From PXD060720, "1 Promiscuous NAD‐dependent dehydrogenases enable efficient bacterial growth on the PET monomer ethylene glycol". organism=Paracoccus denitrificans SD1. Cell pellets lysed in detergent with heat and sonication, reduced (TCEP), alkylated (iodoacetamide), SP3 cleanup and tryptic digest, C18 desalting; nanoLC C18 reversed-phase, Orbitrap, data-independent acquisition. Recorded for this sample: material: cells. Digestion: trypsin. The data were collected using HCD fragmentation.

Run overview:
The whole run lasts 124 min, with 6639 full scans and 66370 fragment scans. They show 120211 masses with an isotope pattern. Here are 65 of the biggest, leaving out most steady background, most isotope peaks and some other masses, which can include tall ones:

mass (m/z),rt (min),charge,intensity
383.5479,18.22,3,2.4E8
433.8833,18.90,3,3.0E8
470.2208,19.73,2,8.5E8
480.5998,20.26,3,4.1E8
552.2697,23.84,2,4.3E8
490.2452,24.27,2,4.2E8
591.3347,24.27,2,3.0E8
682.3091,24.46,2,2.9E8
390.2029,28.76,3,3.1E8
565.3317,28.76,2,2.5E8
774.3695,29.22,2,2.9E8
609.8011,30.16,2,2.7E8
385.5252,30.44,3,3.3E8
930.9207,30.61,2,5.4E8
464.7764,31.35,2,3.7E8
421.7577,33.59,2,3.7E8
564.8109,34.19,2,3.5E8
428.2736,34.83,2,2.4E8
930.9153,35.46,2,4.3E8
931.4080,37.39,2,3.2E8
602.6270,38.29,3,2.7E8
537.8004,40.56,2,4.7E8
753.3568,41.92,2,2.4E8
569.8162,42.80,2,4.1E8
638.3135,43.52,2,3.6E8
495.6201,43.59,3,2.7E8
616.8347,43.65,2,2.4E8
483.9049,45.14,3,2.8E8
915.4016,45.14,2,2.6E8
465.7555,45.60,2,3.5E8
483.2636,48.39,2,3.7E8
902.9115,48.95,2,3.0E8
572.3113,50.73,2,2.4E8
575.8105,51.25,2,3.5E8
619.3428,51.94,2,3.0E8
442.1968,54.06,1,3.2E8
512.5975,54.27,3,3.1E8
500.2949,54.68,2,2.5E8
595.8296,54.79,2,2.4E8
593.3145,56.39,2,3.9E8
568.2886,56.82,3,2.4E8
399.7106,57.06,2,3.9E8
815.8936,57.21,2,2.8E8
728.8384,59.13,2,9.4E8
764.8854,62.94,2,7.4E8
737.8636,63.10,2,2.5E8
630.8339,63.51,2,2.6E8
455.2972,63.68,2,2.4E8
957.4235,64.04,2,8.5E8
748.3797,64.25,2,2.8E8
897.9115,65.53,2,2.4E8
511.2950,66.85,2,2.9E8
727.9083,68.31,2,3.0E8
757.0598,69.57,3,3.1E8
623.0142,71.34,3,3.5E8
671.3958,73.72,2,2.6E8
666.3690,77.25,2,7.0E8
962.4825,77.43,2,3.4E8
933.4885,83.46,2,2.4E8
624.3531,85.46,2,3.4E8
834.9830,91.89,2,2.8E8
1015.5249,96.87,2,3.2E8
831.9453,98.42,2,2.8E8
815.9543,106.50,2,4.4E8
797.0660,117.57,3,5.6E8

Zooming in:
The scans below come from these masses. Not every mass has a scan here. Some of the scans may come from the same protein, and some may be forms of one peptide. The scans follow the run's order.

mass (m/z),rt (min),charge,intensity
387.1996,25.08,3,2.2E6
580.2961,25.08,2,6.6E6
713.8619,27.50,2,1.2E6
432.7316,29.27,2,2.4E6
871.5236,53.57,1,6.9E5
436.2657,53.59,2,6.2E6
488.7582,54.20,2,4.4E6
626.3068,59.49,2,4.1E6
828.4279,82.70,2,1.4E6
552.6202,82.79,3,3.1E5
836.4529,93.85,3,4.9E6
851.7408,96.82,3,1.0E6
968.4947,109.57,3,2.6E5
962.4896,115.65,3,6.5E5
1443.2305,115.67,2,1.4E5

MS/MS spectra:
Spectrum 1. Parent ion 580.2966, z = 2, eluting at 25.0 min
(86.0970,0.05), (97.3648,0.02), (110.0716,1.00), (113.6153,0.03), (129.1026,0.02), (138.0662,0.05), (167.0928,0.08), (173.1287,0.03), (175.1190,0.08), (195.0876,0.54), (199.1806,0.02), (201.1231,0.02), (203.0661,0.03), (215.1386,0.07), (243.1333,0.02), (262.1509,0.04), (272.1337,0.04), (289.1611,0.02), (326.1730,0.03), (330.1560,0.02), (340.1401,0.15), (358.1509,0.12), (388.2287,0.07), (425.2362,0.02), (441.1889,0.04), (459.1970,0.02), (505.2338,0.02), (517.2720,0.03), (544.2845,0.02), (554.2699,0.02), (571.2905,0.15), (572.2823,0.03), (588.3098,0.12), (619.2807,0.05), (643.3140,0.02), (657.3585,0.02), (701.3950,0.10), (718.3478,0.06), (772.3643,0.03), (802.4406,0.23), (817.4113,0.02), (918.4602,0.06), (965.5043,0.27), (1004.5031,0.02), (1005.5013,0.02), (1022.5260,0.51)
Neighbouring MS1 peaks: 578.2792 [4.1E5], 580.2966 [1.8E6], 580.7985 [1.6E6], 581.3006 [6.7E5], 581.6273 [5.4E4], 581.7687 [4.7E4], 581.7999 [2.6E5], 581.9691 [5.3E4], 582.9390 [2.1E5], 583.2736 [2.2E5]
Top hit: HGYTLAEVNR
Certainty: very strong
Other possibilities: none in contention
Protein: Cobyrinic acid a,c-diamide synthase (Pden_5035, A1BC51)
Fragment matches:
- imm(L/I), 86.0970
- imm(H), 110.0716
- a2, 167.0928
- y1, 175.1190
- b2, 195.0876
- internal TL, 215.1386
- y2-NH3, 272.1337
- y2, 289.1611
- a3, 330.1560
- b3-H2O, 340.1401
- b3, 358.1509
- y3, 388.2287
- b4-H2O, 441.1889
- b4, 459.1970
- y4, 517.2720
- a5, 544.2845
- b5-H2O, 554.2699
- p-H2O++, 571.2905
- b5, 572.2823
- y5, 588.3098
- b6, 643.3140
- y6, 701.3950
- b7, 772.3643
- y7, 802.4406
- y8, 965.5043
- y9-NH3, 1005.5013
- y9, 1022.5260

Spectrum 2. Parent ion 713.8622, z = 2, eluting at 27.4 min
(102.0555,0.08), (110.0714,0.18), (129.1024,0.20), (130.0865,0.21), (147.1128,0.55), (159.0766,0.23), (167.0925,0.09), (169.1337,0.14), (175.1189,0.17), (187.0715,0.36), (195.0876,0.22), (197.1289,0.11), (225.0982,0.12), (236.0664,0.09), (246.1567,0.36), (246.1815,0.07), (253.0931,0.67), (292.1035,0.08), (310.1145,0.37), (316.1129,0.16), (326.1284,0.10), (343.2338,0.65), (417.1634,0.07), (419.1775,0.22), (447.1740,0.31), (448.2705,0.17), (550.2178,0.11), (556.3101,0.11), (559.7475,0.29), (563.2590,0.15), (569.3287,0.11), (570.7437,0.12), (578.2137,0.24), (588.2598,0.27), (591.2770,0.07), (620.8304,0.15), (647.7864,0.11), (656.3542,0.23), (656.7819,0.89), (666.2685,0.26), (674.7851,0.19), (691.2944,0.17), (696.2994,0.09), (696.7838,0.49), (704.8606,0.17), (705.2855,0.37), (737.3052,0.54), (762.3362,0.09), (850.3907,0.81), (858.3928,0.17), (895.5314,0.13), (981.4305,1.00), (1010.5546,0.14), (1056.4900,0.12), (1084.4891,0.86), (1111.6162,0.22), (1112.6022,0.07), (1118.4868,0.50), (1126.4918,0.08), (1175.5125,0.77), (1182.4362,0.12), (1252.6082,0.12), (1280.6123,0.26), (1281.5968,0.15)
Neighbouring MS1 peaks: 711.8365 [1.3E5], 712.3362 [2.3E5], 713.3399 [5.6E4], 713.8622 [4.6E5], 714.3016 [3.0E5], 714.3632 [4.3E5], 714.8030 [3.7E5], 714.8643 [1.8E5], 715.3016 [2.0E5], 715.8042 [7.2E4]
Top hit: DAETDGRLPEPVK
Certainty: very strong
Other possibilities: none in contention
Protein: Cobyrinic acid a,c-diamide synthase (Pden_5035, A1BC51)
Fragment matches:
- imm(E), 102.0555
- y1-H2O, 129.1024
- y1-NH3, 130.0865
- y1, 147.1128
- a2, 159.0766
- b2, 187.0715
- y2, 246.1815
- b3, 316.1129
- y3, 343.2338
- b4, 417.1634
- y8++, 448.2705
- y10++, 556.3101
- y5, 569.3287
- b11++, 591.2770
- y11++, 620.8304
- y12++, 656.3542
- p-H2O++, 704.8606
- b8, 858.3928
- y8, 895.5314
- y9, 1010.5546
- a10, 1056.4900
- b10, 1084.4891
- y10, 1111.6162
- b12, 1280.6123

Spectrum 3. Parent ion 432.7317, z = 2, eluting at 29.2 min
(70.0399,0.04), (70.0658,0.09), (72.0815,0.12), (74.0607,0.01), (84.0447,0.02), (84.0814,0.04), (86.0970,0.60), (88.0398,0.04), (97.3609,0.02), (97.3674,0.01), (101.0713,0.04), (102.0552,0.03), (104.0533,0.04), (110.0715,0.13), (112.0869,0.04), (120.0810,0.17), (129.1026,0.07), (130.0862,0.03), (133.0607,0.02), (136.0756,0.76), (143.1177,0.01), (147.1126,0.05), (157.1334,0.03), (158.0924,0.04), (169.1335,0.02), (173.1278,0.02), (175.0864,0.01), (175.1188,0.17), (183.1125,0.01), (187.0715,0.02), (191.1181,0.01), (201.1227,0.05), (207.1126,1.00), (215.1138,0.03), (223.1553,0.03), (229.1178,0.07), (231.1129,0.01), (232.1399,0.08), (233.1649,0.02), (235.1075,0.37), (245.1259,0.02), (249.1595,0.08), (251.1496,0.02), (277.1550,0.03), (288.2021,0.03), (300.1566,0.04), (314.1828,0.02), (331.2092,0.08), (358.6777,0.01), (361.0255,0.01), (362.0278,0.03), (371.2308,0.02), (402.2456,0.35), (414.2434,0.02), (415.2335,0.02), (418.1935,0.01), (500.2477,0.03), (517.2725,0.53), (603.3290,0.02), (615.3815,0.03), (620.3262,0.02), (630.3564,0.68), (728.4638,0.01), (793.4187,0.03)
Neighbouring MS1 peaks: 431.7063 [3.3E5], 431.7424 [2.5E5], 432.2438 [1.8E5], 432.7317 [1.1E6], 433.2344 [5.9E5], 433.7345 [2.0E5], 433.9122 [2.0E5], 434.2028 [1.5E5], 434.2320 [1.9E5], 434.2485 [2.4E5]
Top hit: AYLDAVGR
Certainty: very strong
Other possibilities: none in contention
Protein: Cobyrinic acid a,c-diamide synthase (Pden_5035, A1BC51)
Fragment matches:
- imm(V), 72.0815
- imm(L/I), 86.0970
- imm(D), 88.0398
- imm(R-NH3), 112.0869
- imm(Y), 136.0756
- y1-NH3, 158.0924
- y1, 175.1188
- internal DA, 187.0715
- internal LD-CO, 201.1227
- a2, 207.1126
- y2-NH3, 215.1138
- internal LD, 229.1178
- y2, 232.1399
- b2, 235.1075
- internal YL-CO, 249.1595
- internal YL, 277.1550
- internal LDA, 300.1566
- y3-NH3, 314.1828
- y3, 331.2092
- y4, 402.2456
- y5-NH3, 500.2477
- y5, 517.2725
- y6, 630.3564
- y7, 793.4187

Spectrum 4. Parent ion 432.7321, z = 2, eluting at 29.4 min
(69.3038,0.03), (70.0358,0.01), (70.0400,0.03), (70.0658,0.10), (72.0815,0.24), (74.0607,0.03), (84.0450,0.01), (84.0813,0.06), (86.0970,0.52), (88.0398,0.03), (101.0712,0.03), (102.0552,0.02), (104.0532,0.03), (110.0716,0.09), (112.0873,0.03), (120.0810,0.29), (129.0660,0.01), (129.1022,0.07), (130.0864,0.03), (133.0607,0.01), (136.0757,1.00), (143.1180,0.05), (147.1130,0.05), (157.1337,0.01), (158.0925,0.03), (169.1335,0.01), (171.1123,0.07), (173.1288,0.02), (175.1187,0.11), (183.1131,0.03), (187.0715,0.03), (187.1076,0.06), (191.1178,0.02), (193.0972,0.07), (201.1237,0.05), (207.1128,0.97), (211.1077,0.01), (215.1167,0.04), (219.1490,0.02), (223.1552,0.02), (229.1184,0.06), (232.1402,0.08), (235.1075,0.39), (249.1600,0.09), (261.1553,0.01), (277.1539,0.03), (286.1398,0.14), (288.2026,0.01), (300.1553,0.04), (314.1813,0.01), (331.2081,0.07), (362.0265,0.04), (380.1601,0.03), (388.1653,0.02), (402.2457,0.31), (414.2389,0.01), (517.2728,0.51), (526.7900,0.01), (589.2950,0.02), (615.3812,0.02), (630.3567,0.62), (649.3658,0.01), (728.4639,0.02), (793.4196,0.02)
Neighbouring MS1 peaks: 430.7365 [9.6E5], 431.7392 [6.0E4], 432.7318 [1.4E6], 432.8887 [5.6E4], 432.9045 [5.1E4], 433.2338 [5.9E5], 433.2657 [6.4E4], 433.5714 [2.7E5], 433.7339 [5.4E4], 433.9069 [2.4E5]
Same precursor as scan 3 and at about the same time. Recurring here: scan 3's b2, y1, y2, y3, y4, y5, y6 and y7.
Top hit: AYLDAVGR
Certainty: very strong
Other possibilities: none in contention
Protein: Cobyrinic acid a,c-diamide synthase (Pden_5035, A1BC51)
Fragment matches:
- imm(V), 72.0815
- imm(L/I), 86.0970
- imm(D), 88.0398
- imm(R-NH3), 112.0873
- imm(Y), 136.0757
- internal AV-CO, 143.1180
- y1-NH3, 158.0925
- internal AV, 171.1123
- y1, 175.1187
- internal DA, 187.0715
- internal LD-CO, 201.1237
- a2, 207.1128
- y2-NH3, 215.1167
- internal LD, 229.1184
- y2, 232.1402
- b2, 235.1075
- internal YL-CO, 249.1600
- internal YL, 277.1539
- internal DAV, 286.1398
- internal LDA, 300.1553
- y3-NH3, 314.1813
- y3, 331.2081
- y4, 402.2457
- y5, 517.2728
- y6, 630.3567
- y7, 793.4196

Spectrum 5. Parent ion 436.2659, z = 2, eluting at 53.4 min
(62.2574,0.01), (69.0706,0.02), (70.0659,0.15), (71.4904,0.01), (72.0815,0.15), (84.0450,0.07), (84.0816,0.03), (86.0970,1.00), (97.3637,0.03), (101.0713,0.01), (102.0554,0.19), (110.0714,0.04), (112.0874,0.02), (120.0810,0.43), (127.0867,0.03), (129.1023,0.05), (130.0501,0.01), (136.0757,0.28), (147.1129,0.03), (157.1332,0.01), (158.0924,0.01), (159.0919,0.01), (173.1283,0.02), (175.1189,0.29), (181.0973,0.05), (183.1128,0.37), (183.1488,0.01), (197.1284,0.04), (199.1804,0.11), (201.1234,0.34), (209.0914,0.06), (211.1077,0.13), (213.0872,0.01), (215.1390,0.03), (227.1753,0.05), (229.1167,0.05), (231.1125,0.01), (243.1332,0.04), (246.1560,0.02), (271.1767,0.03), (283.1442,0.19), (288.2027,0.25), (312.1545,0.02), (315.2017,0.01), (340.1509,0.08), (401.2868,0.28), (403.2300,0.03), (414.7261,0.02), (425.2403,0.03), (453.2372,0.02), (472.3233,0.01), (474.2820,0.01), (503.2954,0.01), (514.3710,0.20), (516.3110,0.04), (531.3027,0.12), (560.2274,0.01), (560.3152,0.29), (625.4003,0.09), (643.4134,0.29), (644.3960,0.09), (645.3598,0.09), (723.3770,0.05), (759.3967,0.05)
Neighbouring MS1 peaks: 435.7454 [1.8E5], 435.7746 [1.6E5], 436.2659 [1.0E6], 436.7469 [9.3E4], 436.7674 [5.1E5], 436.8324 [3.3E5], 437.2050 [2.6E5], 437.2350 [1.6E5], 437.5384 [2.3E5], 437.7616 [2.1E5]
Top hit: EVELLIR
Certainty: very strong
Other possibilities: none in contention
Protein: Cobyrinic acid a,c-diamide synthase (Pden_5035, A1BC51)
Fragment matches:
- imm(V), 72.0815
- imm(E-H2O), 84.0450
- imm(L/I), 86.0970
- a1, 102.0554
- imm(R-NH3), 112.0874
- y1-NH3, 158.0924
- y1, 175.1189
- internal LL-CO, 199.1804
- a2, 201.1234
- b2-H2O, 211.1077
- internal EL-CO, 215.1390
- internal LL, 227.1753
- b2, 229.1167
- internal EL, 243.1332
- y2-NH3, 271.1767
- y2, 288.2027
- b3-H2O, 340.1509
- y3, 401.2868
- b4-H2O, 453.2372
- y4, 514.3710
- y5-H2O, 625.4003
- y5, 643.4134

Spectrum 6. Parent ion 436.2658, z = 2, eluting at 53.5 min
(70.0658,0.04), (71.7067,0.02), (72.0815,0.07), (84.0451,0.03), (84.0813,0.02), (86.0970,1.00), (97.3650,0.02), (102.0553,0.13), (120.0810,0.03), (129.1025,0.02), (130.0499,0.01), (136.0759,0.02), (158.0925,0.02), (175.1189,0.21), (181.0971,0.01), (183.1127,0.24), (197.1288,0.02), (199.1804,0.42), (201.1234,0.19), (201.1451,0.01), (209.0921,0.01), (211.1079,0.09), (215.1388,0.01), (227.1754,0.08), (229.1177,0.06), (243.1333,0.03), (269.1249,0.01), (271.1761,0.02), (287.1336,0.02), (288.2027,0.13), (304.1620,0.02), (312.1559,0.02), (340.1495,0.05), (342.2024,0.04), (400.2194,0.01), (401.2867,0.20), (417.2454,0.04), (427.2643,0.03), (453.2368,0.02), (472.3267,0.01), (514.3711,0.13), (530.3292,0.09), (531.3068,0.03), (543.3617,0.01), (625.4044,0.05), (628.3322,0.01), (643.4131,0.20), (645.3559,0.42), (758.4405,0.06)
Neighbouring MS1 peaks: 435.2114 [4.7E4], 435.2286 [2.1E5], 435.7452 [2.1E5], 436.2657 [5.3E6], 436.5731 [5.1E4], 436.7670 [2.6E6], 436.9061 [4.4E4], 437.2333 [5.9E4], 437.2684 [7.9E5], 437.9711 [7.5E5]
Same precursor as scan 5 and at about the same time. Recurring here: scan 5's b2, y1, y2, y3, y4 and y5.
Top hit: EVELLIR
Certainty: very strong
Other possibilities: none in contention
Protein: Cobyrinic acid a,c-diamide synthase (Pden_5035, A1BC51)
Fragment matches:
- imm(V), 72.0815
- imm(E-H2O), 84.0451
- imm(L/I), 86.0970
- a1, 102.0553
- y1-NH3, 158.0925
- y1, 175.1189
- a2, 201.1234
- b2-H2O, 211.1079
- internal EL-CO, 215.1388
- b2, 229.1177
- internal EL, 243.1333
- y2-NH3, 271.1761
- y2, 288.2027
- b3-H2O, 340.1495
- y3, 401.2867
- p-H2O++, 427.2643
- b4-H2O, 453.2368
- y4, 514.3711
- y5-H2O, 625.4044
- y5, 643.4131
Apparently also in the isolation window: LIDLIER (2+), giving b2 227.1754, y2 304.1620, b3 342.2024, y3 417.2454, y4 530.3292, y5 645.3559, y6 758.4405

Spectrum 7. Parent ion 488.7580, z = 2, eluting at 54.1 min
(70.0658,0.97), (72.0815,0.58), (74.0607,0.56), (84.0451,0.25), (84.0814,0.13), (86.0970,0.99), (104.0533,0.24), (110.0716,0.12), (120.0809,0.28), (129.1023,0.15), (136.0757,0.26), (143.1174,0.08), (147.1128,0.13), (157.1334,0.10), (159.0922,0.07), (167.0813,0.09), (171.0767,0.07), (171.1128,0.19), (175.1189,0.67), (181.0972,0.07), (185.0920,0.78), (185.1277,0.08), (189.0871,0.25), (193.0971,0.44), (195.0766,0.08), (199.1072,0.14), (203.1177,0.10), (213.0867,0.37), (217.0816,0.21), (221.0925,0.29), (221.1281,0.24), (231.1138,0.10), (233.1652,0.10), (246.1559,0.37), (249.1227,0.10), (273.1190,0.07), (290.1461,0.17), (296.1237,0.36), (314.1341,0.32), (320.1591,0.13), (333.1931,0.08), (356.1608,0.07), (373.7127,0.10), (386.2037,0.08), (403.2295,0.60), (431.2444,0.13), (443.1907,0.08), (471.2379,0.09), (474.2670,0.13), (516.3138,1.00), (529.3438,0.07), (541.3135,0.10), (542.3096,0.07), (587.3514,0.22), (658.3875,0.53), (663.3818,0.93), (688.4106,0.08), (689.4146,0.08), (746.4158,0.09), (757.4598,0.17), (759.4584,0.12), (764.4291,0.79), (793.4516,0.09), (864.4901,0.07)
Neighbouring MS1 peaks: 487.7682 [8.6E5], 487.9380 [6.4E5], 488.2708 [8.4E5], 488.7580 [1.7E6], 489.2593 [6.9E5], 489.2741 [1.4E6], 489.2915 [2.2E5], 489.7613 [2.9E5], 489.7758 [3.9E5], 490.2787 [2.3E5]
Top hit: DPTFILDR
Certainty: very strong
Other possibilities: none in contention
Protein: Cobyrinic acid a,c-diamide synthase (Pden_5035, A1BC51)
Fragment matches:
- imm(P), 70.0658
- imm(T), 74.0607
- imm(L/I), 86.0970
- imm(F), 120.0809
- internal PT-CO, 171.1128
- y1, 175.1189
- internal PT-H2O, 181.0972
- a2, 185.0920
- b2-H2O, 195.0766
- internal PT, 199.1072
- b2, 213.0867
- internal TF-CO, 221.1281
- internal TF-H2O, 231.1138
- internal TF, 249.1227
- y2-NH3, 273.1190
- y2, 290.1461
- b3-H2O, 296.1237
- b3, 314.1341
- y6-H2O++, 373.7127
- y3-NH3, 386.2037
- y3, 403.2295
- y7++, 431.2444
- b4-H2O, 443.1907
- y4, 516.3138
- y5, 663.3818
- y6-H2O, 746.4158
- y6, 764.4291
Apparently also in the isolation window: GYVALLDAR (2+), giving b2 221.0925, y2 246.1559, b3 320.1591, y4 474.2670, y5 587.3514, y6 658.3875, y7 757.4598

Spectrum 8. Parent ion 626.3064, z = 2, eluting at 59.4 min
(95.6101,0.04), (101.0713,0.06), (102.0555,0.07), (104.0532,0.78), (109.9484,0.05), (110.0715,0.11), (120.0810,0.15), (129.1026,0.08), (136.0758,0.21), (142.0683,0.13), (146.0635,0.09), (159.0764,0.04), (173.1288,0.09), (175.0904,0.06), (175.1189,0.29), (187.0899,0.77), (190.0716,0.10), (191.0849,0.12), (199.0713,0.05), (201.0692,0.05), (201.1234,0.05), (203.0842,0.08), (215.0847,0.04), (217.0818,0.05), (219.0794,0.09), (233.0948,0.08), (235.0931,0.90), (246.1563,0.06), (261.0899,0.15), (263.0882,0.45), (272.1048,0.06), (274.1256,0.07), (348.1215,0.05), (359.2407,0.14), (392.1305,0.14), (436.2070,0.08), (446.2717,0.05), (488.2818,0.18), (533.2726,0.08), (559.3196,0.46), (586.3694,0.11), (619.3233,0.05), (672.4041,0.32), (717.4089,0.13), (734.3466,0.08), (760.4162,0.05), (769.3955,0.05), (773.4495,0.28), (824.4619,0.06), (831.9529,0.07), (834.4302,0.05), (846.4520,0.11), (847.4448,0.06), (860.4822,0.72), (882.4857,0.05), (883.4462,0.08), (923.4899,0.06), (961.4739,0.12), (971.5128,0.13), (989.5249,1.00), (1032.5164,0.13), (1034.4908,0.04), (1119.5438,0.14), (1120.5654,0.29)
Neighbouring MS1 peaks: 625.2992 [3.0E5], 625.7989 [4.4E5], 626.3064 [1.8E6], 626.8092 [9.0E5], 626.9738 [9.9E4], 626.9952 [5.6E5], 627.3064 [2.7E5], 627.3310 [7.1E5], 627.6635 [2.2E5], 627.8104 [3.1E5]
Top hit: MMESTLAELAR
Certainty: very strong
Other possibilities: none in contention
Protein: Cobyrinic acid a,c-diamide synthase (Pden_5035, A1BC51)
Fragment matches:
- imm(E), 102.0555
- imm(M), 104.0532
- y1, 175.1189
- internal ES-H2O, 199.0713
- internal ES, 217.0818
- internal ME-CO, 233.0948
- a2, 235.0931
- y2, 246.1563
- internal ME, 261.0899
- b2, 263.0882
- internal MES, 348.1215
- y3, 359.2407
- b3, 392.1305
- y4, 488.2818
- y5, 559.3196
- y6, 672.4041
- y7, 773.4495
- y8, 860.4822
- y9-H2O, 971.5128
- y9, 989.5249
- y10, 1120.5654

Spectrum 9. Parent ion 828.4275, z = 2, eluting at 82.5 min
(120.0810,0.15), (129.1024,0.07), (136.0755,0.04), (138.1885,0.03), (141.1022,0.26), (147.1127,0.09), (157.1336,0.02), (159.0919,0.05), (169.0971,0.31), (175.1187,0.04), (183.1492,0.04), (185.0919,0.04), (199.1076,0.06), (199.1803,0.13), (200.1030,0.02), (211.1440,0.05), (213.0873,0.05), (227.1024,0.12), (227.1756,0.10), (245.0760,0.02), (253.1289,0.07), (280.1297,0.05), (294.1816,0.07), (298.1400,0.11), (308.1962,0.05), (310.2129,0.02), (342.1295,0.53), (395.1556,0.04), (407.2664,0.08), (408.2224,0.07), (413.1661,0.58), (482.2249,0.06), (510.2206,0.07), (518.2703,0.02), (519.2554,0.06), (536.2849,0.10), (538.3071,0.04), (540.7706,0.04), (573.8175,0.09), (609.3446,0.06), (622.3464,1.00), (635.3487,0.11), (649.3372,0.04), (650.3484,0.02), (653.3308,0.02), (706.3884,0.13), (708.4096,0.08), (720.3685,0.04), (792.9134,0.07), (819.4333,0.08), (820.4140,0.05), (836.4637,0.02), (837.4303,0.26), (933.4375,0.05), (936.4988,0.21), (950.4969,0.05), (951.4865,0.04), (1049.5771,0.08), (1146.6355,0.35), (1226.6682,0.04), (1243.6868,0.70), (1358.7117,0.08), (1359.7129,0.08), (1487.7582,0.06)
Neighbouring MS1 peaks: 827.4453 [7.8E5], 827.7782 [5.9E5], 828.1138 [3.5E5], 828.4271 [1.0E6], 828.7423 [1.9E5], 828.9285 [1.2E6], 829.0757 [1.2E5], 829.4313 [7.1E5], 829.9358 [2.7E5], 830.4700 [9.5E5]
Top hit: APEDPPLVMAVQNFK
Certainty: very strong
Other possibilities: none in contention
Protein: Cobyrinic acid a,c-diamide synthase (Pden_5035, A1BC51)
Fragment matches:
- imm(F), 120.0810
- y1-H2O, 129.1024
- a2, 141.1022
- y1, 147.1127
- b2, 169.0971
- internal PL-CO, 183.1492
- internal DP-CO, 185.0919
- internal PE-CO, 199.1076
- internal PL, 211.1440
- internal DP, 213.0873
- internal PE, 227.1024
- internal ED, 245.0760
- b3-H2O, 280.1297
- y2, 294.1816
- b3, 298.1400
- internal PPL, 308.1962
- internal PLV, 310.2129
- internal PED, 342.1295
- b4-H2O, 395.1556
- internal PPLV, 407.2664
- y3, 408.2224
- b4, 413.1661
- a5, 482.2249
- b5, 510.2206
- y4-H2O, 518.2703
- y4-NH3, 519.2554
- y4, 536.2849
- internal PPLVM, 538.3071
- y10++, 573.8175
- internal PPLVMA, 609.3446
- y11++, 622.3464
- y5, 635.3487
- y6, 706.3884
- y14++, 792.9134
- b8, 819.4333
- y7, 837.4303
- y8, 936.4988
- y9, 1049.5771
- y10, 1146.6355
- y11-NH3, 1226.6682
- y11, 1243.6868
- y12, 1358.7117
- y12 iso1, 1359.7129
- y13, 1487.7582

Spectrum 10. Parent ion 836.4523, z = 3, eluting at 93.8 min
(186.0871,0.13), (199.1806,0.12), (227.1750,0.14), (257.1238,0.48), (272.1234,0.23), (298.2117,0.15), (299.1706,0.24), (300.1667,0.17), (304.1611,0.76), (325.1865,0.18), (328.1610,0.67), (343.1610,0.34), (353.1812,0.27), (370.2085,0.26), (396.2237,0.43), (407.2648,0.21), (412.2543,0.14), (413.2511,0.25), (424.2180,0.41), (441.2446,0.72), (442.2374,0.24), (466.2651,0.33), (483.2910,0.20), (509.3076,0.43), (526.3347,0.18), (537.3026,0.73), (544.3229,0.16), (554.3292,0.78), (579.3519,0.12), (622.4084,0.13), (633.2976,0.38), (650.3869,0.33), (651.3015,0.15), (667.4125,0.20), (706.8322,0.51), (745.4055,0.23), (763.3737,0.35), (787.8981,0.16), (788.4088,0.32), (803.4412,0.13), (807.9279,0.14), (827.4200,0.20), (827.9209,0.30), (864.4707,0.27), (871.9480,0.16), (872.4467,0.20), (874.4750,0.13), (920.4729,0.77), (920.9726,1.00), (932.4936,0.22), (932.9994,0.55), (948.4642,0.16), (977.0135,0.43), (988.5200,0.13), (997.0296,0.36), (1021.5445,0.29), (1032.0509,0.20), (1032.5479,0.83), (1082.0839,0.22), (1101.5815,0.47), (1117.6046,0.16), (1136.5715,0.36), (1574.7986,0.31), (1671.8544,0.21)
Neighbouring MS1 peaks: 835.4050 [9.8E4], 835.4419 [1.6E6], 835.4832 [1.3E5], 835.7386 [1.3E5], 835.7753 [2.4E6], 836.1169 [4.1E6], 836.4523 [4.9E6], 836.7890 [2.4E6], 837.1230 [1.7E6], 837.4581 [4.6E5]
Top hit: AANALLIPAPPNNIDFASTAHFLK picked at isotope +1
Certainty: very strong
Other possibilities: none in contention
Protein: Cobyrinic acid a,c-diamide synthase (Pden_5035, A1BC51)
Fragment matches:
- b3, 257.1238
- internal ALL, 298.2117
- internal NAL, 299.1706
- a4, 300.1667
- b4, 328.1610
- internal NID, 343.1610
- internal ANAL, 370.2085
- y3, 407.2648
- internal NALL, 412.2543
- a5, 413.2511
- b5-NH3, 424.2180
- b5, 441.2446
- a6, 526.3347
- b6-NH3, 537.3026
- y4, 544.3229
- b6, 554.3292
- b7-NH3, 650.3869
- b7, 667.4125
- y14++, 787.8981
- y7, 803.4412
- y15-H2O++, 827.4200
- y15-NH3++, 827.9209
- y16++, 871.9480
- y16++ iso1, 872.4467
- y8, 874.4750
- y17++, 920.4729
- y17++ iso1, 920.9726
- y18++, 977.0135
- y9, 1021.5445
- y10, 1136.5715
- y14, 1574.7986
- y15, 1671.8544

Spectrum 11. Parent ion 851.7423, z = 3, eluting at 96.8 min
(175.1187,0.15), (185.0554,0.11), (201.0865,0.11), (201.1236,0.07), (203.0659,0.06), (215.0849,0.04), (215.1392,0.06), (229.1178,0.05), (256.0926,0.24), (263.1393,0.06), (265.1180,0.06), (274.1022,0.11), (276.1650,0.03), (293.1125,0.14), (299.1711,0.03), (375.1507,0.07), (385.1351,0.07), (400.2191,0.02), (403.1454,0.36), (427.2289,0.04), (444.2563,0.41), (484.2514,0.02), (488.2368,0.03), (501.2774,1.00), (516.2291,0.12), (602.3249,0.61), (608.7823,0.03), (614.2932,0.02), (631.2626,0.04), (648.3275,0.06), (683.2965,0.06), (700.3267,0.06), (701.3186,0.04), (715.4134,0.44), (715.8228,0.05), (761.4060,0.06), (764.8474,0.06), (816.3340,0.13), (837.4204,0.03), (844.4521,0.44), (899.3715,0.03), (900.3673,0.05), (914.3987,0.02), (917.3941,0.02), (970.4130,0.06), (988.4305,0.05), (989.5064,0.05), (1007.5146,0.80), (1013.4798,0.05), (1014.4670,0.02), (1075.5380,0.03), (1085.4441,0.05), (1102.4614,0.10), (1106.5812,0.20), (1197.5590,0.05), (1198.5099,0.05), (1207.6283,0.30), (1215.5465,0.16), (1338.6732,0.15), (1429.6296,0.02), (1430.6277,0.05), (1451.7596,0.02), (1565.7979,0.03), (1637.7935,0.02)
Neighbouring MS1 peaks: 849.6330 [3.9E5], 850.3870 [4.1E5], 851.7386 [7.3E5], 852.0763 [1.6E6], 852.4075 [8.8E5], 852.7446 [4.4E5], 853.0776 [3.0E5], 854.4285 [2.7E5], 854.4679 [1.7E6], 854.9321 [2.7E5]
Top hit: DSAEIDNATANLMTVYELTGPATR
Certainty: very strong
Other possibilities: none in contention
Protein: Cobyrinic acid a,c-diamide synthase (Pden_5035, A1BC51)
Fragment matches:
- y1, 175.1187
- b2-H2O, 185.0554
- internal AE, 201.0865
- internal TV, 201.1236
- b2, 203.0659
- internal LT, 215.1392
- internal ID, 229.1178
- b3-H2O, 256.0926
- internal VY, 263.1393
- internal YE-CO, 265.1180
- b3, 274.1022
- y2, 276.1650
- internal YE, 293.1125
- internal ANL, 299.1711
- a4, 375.1507
- b4-H2O, 385.1351
- internal TANL, 400.2191
- b4, 403.1454
- y4-NH3, 427.2289
- y4, 444.2563
- y5-NH3, 484.2514
- a5, 488.2368
- y5, 501.2774
- b5, 516.2291
- y6, 602.3249
- b6, 631.2626
- y7, 715.4134
- b8, 816.3340
- y8, 844.4521
- b9-H2O, 899.3715
- b10-H2O, 970.4130
- y9-H2O, 989.5064
- y9, 1007.5146
- b11-NH3, 1085.4441
- b11, 1102.4614
- y10, 1106.5812
- b12-NH3, 1198.5099
- y11, 1207.6283
- b12, 1215.5465
- y12, 1338.6732
- b14-H2O, 1429.6296
- y13, 1451.7596
- y14, 1565.7979

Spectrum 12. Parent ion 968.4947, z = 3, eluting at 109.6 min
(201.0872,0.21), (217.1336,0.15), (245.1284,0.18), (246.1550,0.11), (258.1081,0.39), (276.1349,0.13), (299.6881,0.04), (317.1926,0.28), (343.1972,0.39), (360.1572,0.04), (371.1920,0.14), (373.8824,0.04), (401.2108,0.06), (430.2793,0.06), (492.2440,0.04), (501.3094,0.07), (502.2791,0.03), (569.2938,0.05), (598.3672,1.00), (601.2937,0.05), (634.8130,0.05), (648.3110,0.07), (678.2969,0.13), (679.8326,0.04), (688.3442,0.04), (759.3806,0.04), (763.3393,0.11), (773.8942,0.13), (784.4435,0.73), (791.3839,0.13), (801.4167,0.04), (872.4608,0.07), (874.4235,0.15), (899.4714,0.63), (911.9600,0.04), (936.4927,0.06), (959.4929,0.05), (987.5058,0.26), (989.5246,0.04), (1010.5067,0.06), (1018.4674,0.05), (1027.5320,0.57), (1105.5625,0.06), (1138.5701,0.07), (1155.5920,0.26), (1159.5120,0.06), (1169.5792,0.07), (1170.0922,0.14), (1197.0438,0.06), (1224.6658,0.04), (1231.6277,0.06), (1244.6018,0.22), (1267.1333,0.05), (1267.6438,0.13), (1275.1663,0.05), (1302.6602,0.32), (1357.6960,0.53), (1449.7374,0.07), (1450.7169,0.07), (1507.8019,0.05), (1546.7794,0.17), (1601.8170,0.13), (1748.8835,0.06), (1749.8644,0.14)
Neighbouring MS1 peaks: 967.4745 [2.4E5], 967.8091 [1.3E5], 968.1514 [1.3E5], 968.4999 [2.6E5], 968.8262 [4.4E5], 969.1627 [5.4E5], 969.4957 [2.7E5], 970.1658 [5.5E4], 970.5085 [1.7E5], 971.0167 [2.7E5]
Top hit: AEGIPVPHAWADLPFFQQDWPAIAAR
Certainty: very strong
Other possibilities: none in contention
Protein: Uracil-DNA glycosylase (ung, A1B3Y6)
Fragment matches:
- b2, 201.0872
- internal PF-CO, 217.1336
- internal PF, 245.1284
- y2, 246.1550
- b3, 258.1081
- internal FQ, 276.1349
- y6++, 299.6881
- y3, 317.1926
- a4, 343.1972
- b4, 371.1920
- b8++, 401.2108
- y4, 430.2793
- y5, 501.3094
- internal PVPHA, 502.2791
- y10-H2O++, 569.2938
- y6, 598.3672
- internal PFFQQ, 648.3110
- internal PHAWAD, 678.2969
- internal PFFQQD, 763.3393
- y13++, 773.8942
- y7, 784.4435
- b8, 801.4167
- b9, 872.4608
- y8, 899.4714
- y9-NH3, 1010.5067
- y9, 1027.5320
- y10-NH3, 1138.5701
- y10, 1155.5920
- b12, 1244.6018
- y22++, 1267.1333
- y22++ iso1, 1267.6438
- y11, 1302.6602
- b13, 1357.6960
- y12, 1449.7374
- y13, 1546.7794
- b15, 1601.8170
- b16, 1748.8835

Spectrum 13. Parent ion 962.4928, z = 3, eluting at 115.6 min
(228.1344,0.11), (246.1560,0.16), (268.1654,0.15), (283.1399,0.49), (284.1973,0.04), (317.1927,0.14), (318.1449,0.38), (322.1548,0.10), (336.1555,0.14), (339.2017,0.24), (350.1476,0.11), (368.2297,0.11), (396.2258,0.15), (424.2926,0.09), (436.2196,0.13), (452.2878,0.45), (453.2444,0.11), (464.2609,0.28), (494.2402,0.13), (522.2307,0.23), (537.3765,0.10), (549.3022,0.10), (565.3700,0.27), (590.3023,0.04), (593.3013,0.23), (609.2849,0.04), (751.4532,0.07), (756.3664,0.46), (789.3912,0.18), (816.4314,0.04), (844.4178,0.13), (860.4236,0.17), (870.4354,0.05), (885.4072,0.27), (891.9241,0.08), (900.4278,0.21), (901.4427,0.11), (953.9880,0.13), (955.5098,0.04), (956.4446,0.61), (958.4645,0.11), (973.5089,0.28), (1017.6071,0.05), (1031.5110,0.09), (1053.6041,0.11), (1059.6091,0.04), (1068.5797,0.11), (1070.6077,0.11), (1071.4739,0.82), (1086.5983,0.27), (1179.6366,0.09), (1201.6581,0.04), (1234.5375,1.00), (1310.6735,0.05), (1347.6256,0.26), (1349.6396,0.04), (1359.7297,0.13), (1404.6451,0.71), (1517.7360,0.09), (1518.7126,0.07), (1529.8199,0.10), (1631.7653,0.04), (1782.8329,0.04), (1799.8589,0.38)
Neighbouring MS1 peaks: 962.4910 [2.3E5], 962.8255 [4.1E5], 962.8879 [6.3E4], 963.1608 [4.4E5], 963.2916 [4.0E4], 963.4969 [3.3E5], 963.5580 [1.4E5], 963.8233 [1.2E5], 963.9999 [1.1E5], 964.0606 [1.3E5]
Top hit: ATYWPGIALIPANLGLYDAEYEFAAR
Certainty: strong
Other possibilities: none in contention
Protein: Cobyrinic acid a,c-diamide synthase (Pden_5035, A1BC51)
Fragment matches:
- internal NL, 228.1344
- y2, 246.1560
- internal PGI, 268.1654
- internal PAN, 283.1399
- internal LGL, 284.1973
- y3, 317.1927
- b3-H2O, 318.1449
- internal YW-CO, 322.1548
- b3, 336.1555
- internal PGIA, 339.2017
- internal YW, 350.1476
- internal IPAN, 396.2258
- internal PGIAL, 452.2878
- internal PANLG, 453.2444
- y4, 464.2609
- a4, 494.2402
- b4, 522.2307
- internal PGIALI, 565.3700
- y5, 593.3013
- y6, 756.3664
- b7, 789.3912
- b8, 860.4236
- y7, 885.4072
- y16-NH3++, 891.9241
- y16++, 900.4278
- b9-H2O, 955.5098
- y8, 956.4446
- b9, 973.5089
- b10-H2O, 1068.5797
- y9, 1071.4739
- b10, 1086.5983
- y10, 1234.5375
- y11, 1347.6256
- y12, 1404.6451
- y13, 1517.7360
- y14, 1631.7653
- y16-NH3, 1782.8329
- y16, 1799.8589

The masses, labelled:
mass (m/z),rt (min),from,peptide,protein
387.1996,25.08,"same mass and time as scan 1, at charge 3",HGYTLAEVNR,"Cobyrinic acid a,c-diamide synthase (A1BC51)"
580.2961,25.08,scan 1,HGYTLAEVNR,"Cobyrinic acid a,c-diamide synthase (A1BC51)"
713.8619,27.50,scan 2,DAETDGRLPEPVK,"Cobyrinic acid a,c-diamide synthase (A1BC51)"
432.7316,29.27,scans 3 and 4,AYLDAVGR,"Cobyrinic acid a,c-diamide synthase (A1BC51)"
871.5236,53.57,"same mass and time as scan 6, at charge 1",EVELLIR,"Cobyrinic acid a,c-diamide synthase (A1BC51)"
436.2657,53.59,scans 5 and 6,EVELLIR,"Cobyrinic acid a,c-diamide synthase (A1BC51)"
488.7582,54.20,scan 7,DPTFILDR,"Cobyrinic acid a,c-diamide synthase (A1BC51)"
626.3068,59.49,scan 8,MMESTLAELAR,"Cobyrinic acid a,c-diamide synthase (A1BC51)"
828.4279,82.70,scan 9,APEDPPLVMAVQNFK,"Cobyrinic acid a,c-diamide synthase (A1BC51)"
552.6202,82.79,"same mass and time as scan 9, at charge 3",APEDPPLVMAVQNFK,"Cobyrinic acid a,c-diamide synthase (A1BC51)"
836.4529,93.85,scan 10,AANALLIPAPPNNIDFASTAHFLK picked at isotope +1,"Cobyrinic acid a,c-diamide synthase (A1BC51)"
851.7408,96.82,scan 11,DSAEIDNATANLMTVYELTGPATR,"Cobyrinic acid a,c-diamide synthase (A1BC51)"
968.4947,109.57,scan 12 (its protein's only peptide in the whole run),AEGIPVPHAWADLPFFQQDWPAIAAR,ung (rests on one peptide)
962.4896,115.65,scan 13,ATYWPGIALIPANLGLYDAEYEFAAR,"Cobyrinic acid a,c-diamide synthase (A1BC51)"
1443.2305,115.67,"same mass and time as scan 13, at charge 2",ATYWPGIALIPANLGLYDAEYEFAAR,"Cobyrinic acid a,c-diamide synthase (A1BC51)"

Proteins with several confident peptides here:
- Scans 1, 2, 3, 4, 5, 6, 7, 8, 9, 10, 11 and 13: 10 peptides of Cobyrinic acid a,c-diamide synthase (Pden_5035, A1BC51). These scans cover residues 62-74, 82-91, 103-117, 188-213, 217-224, 257-291, 337-360 and 369-383 of its 399 residues.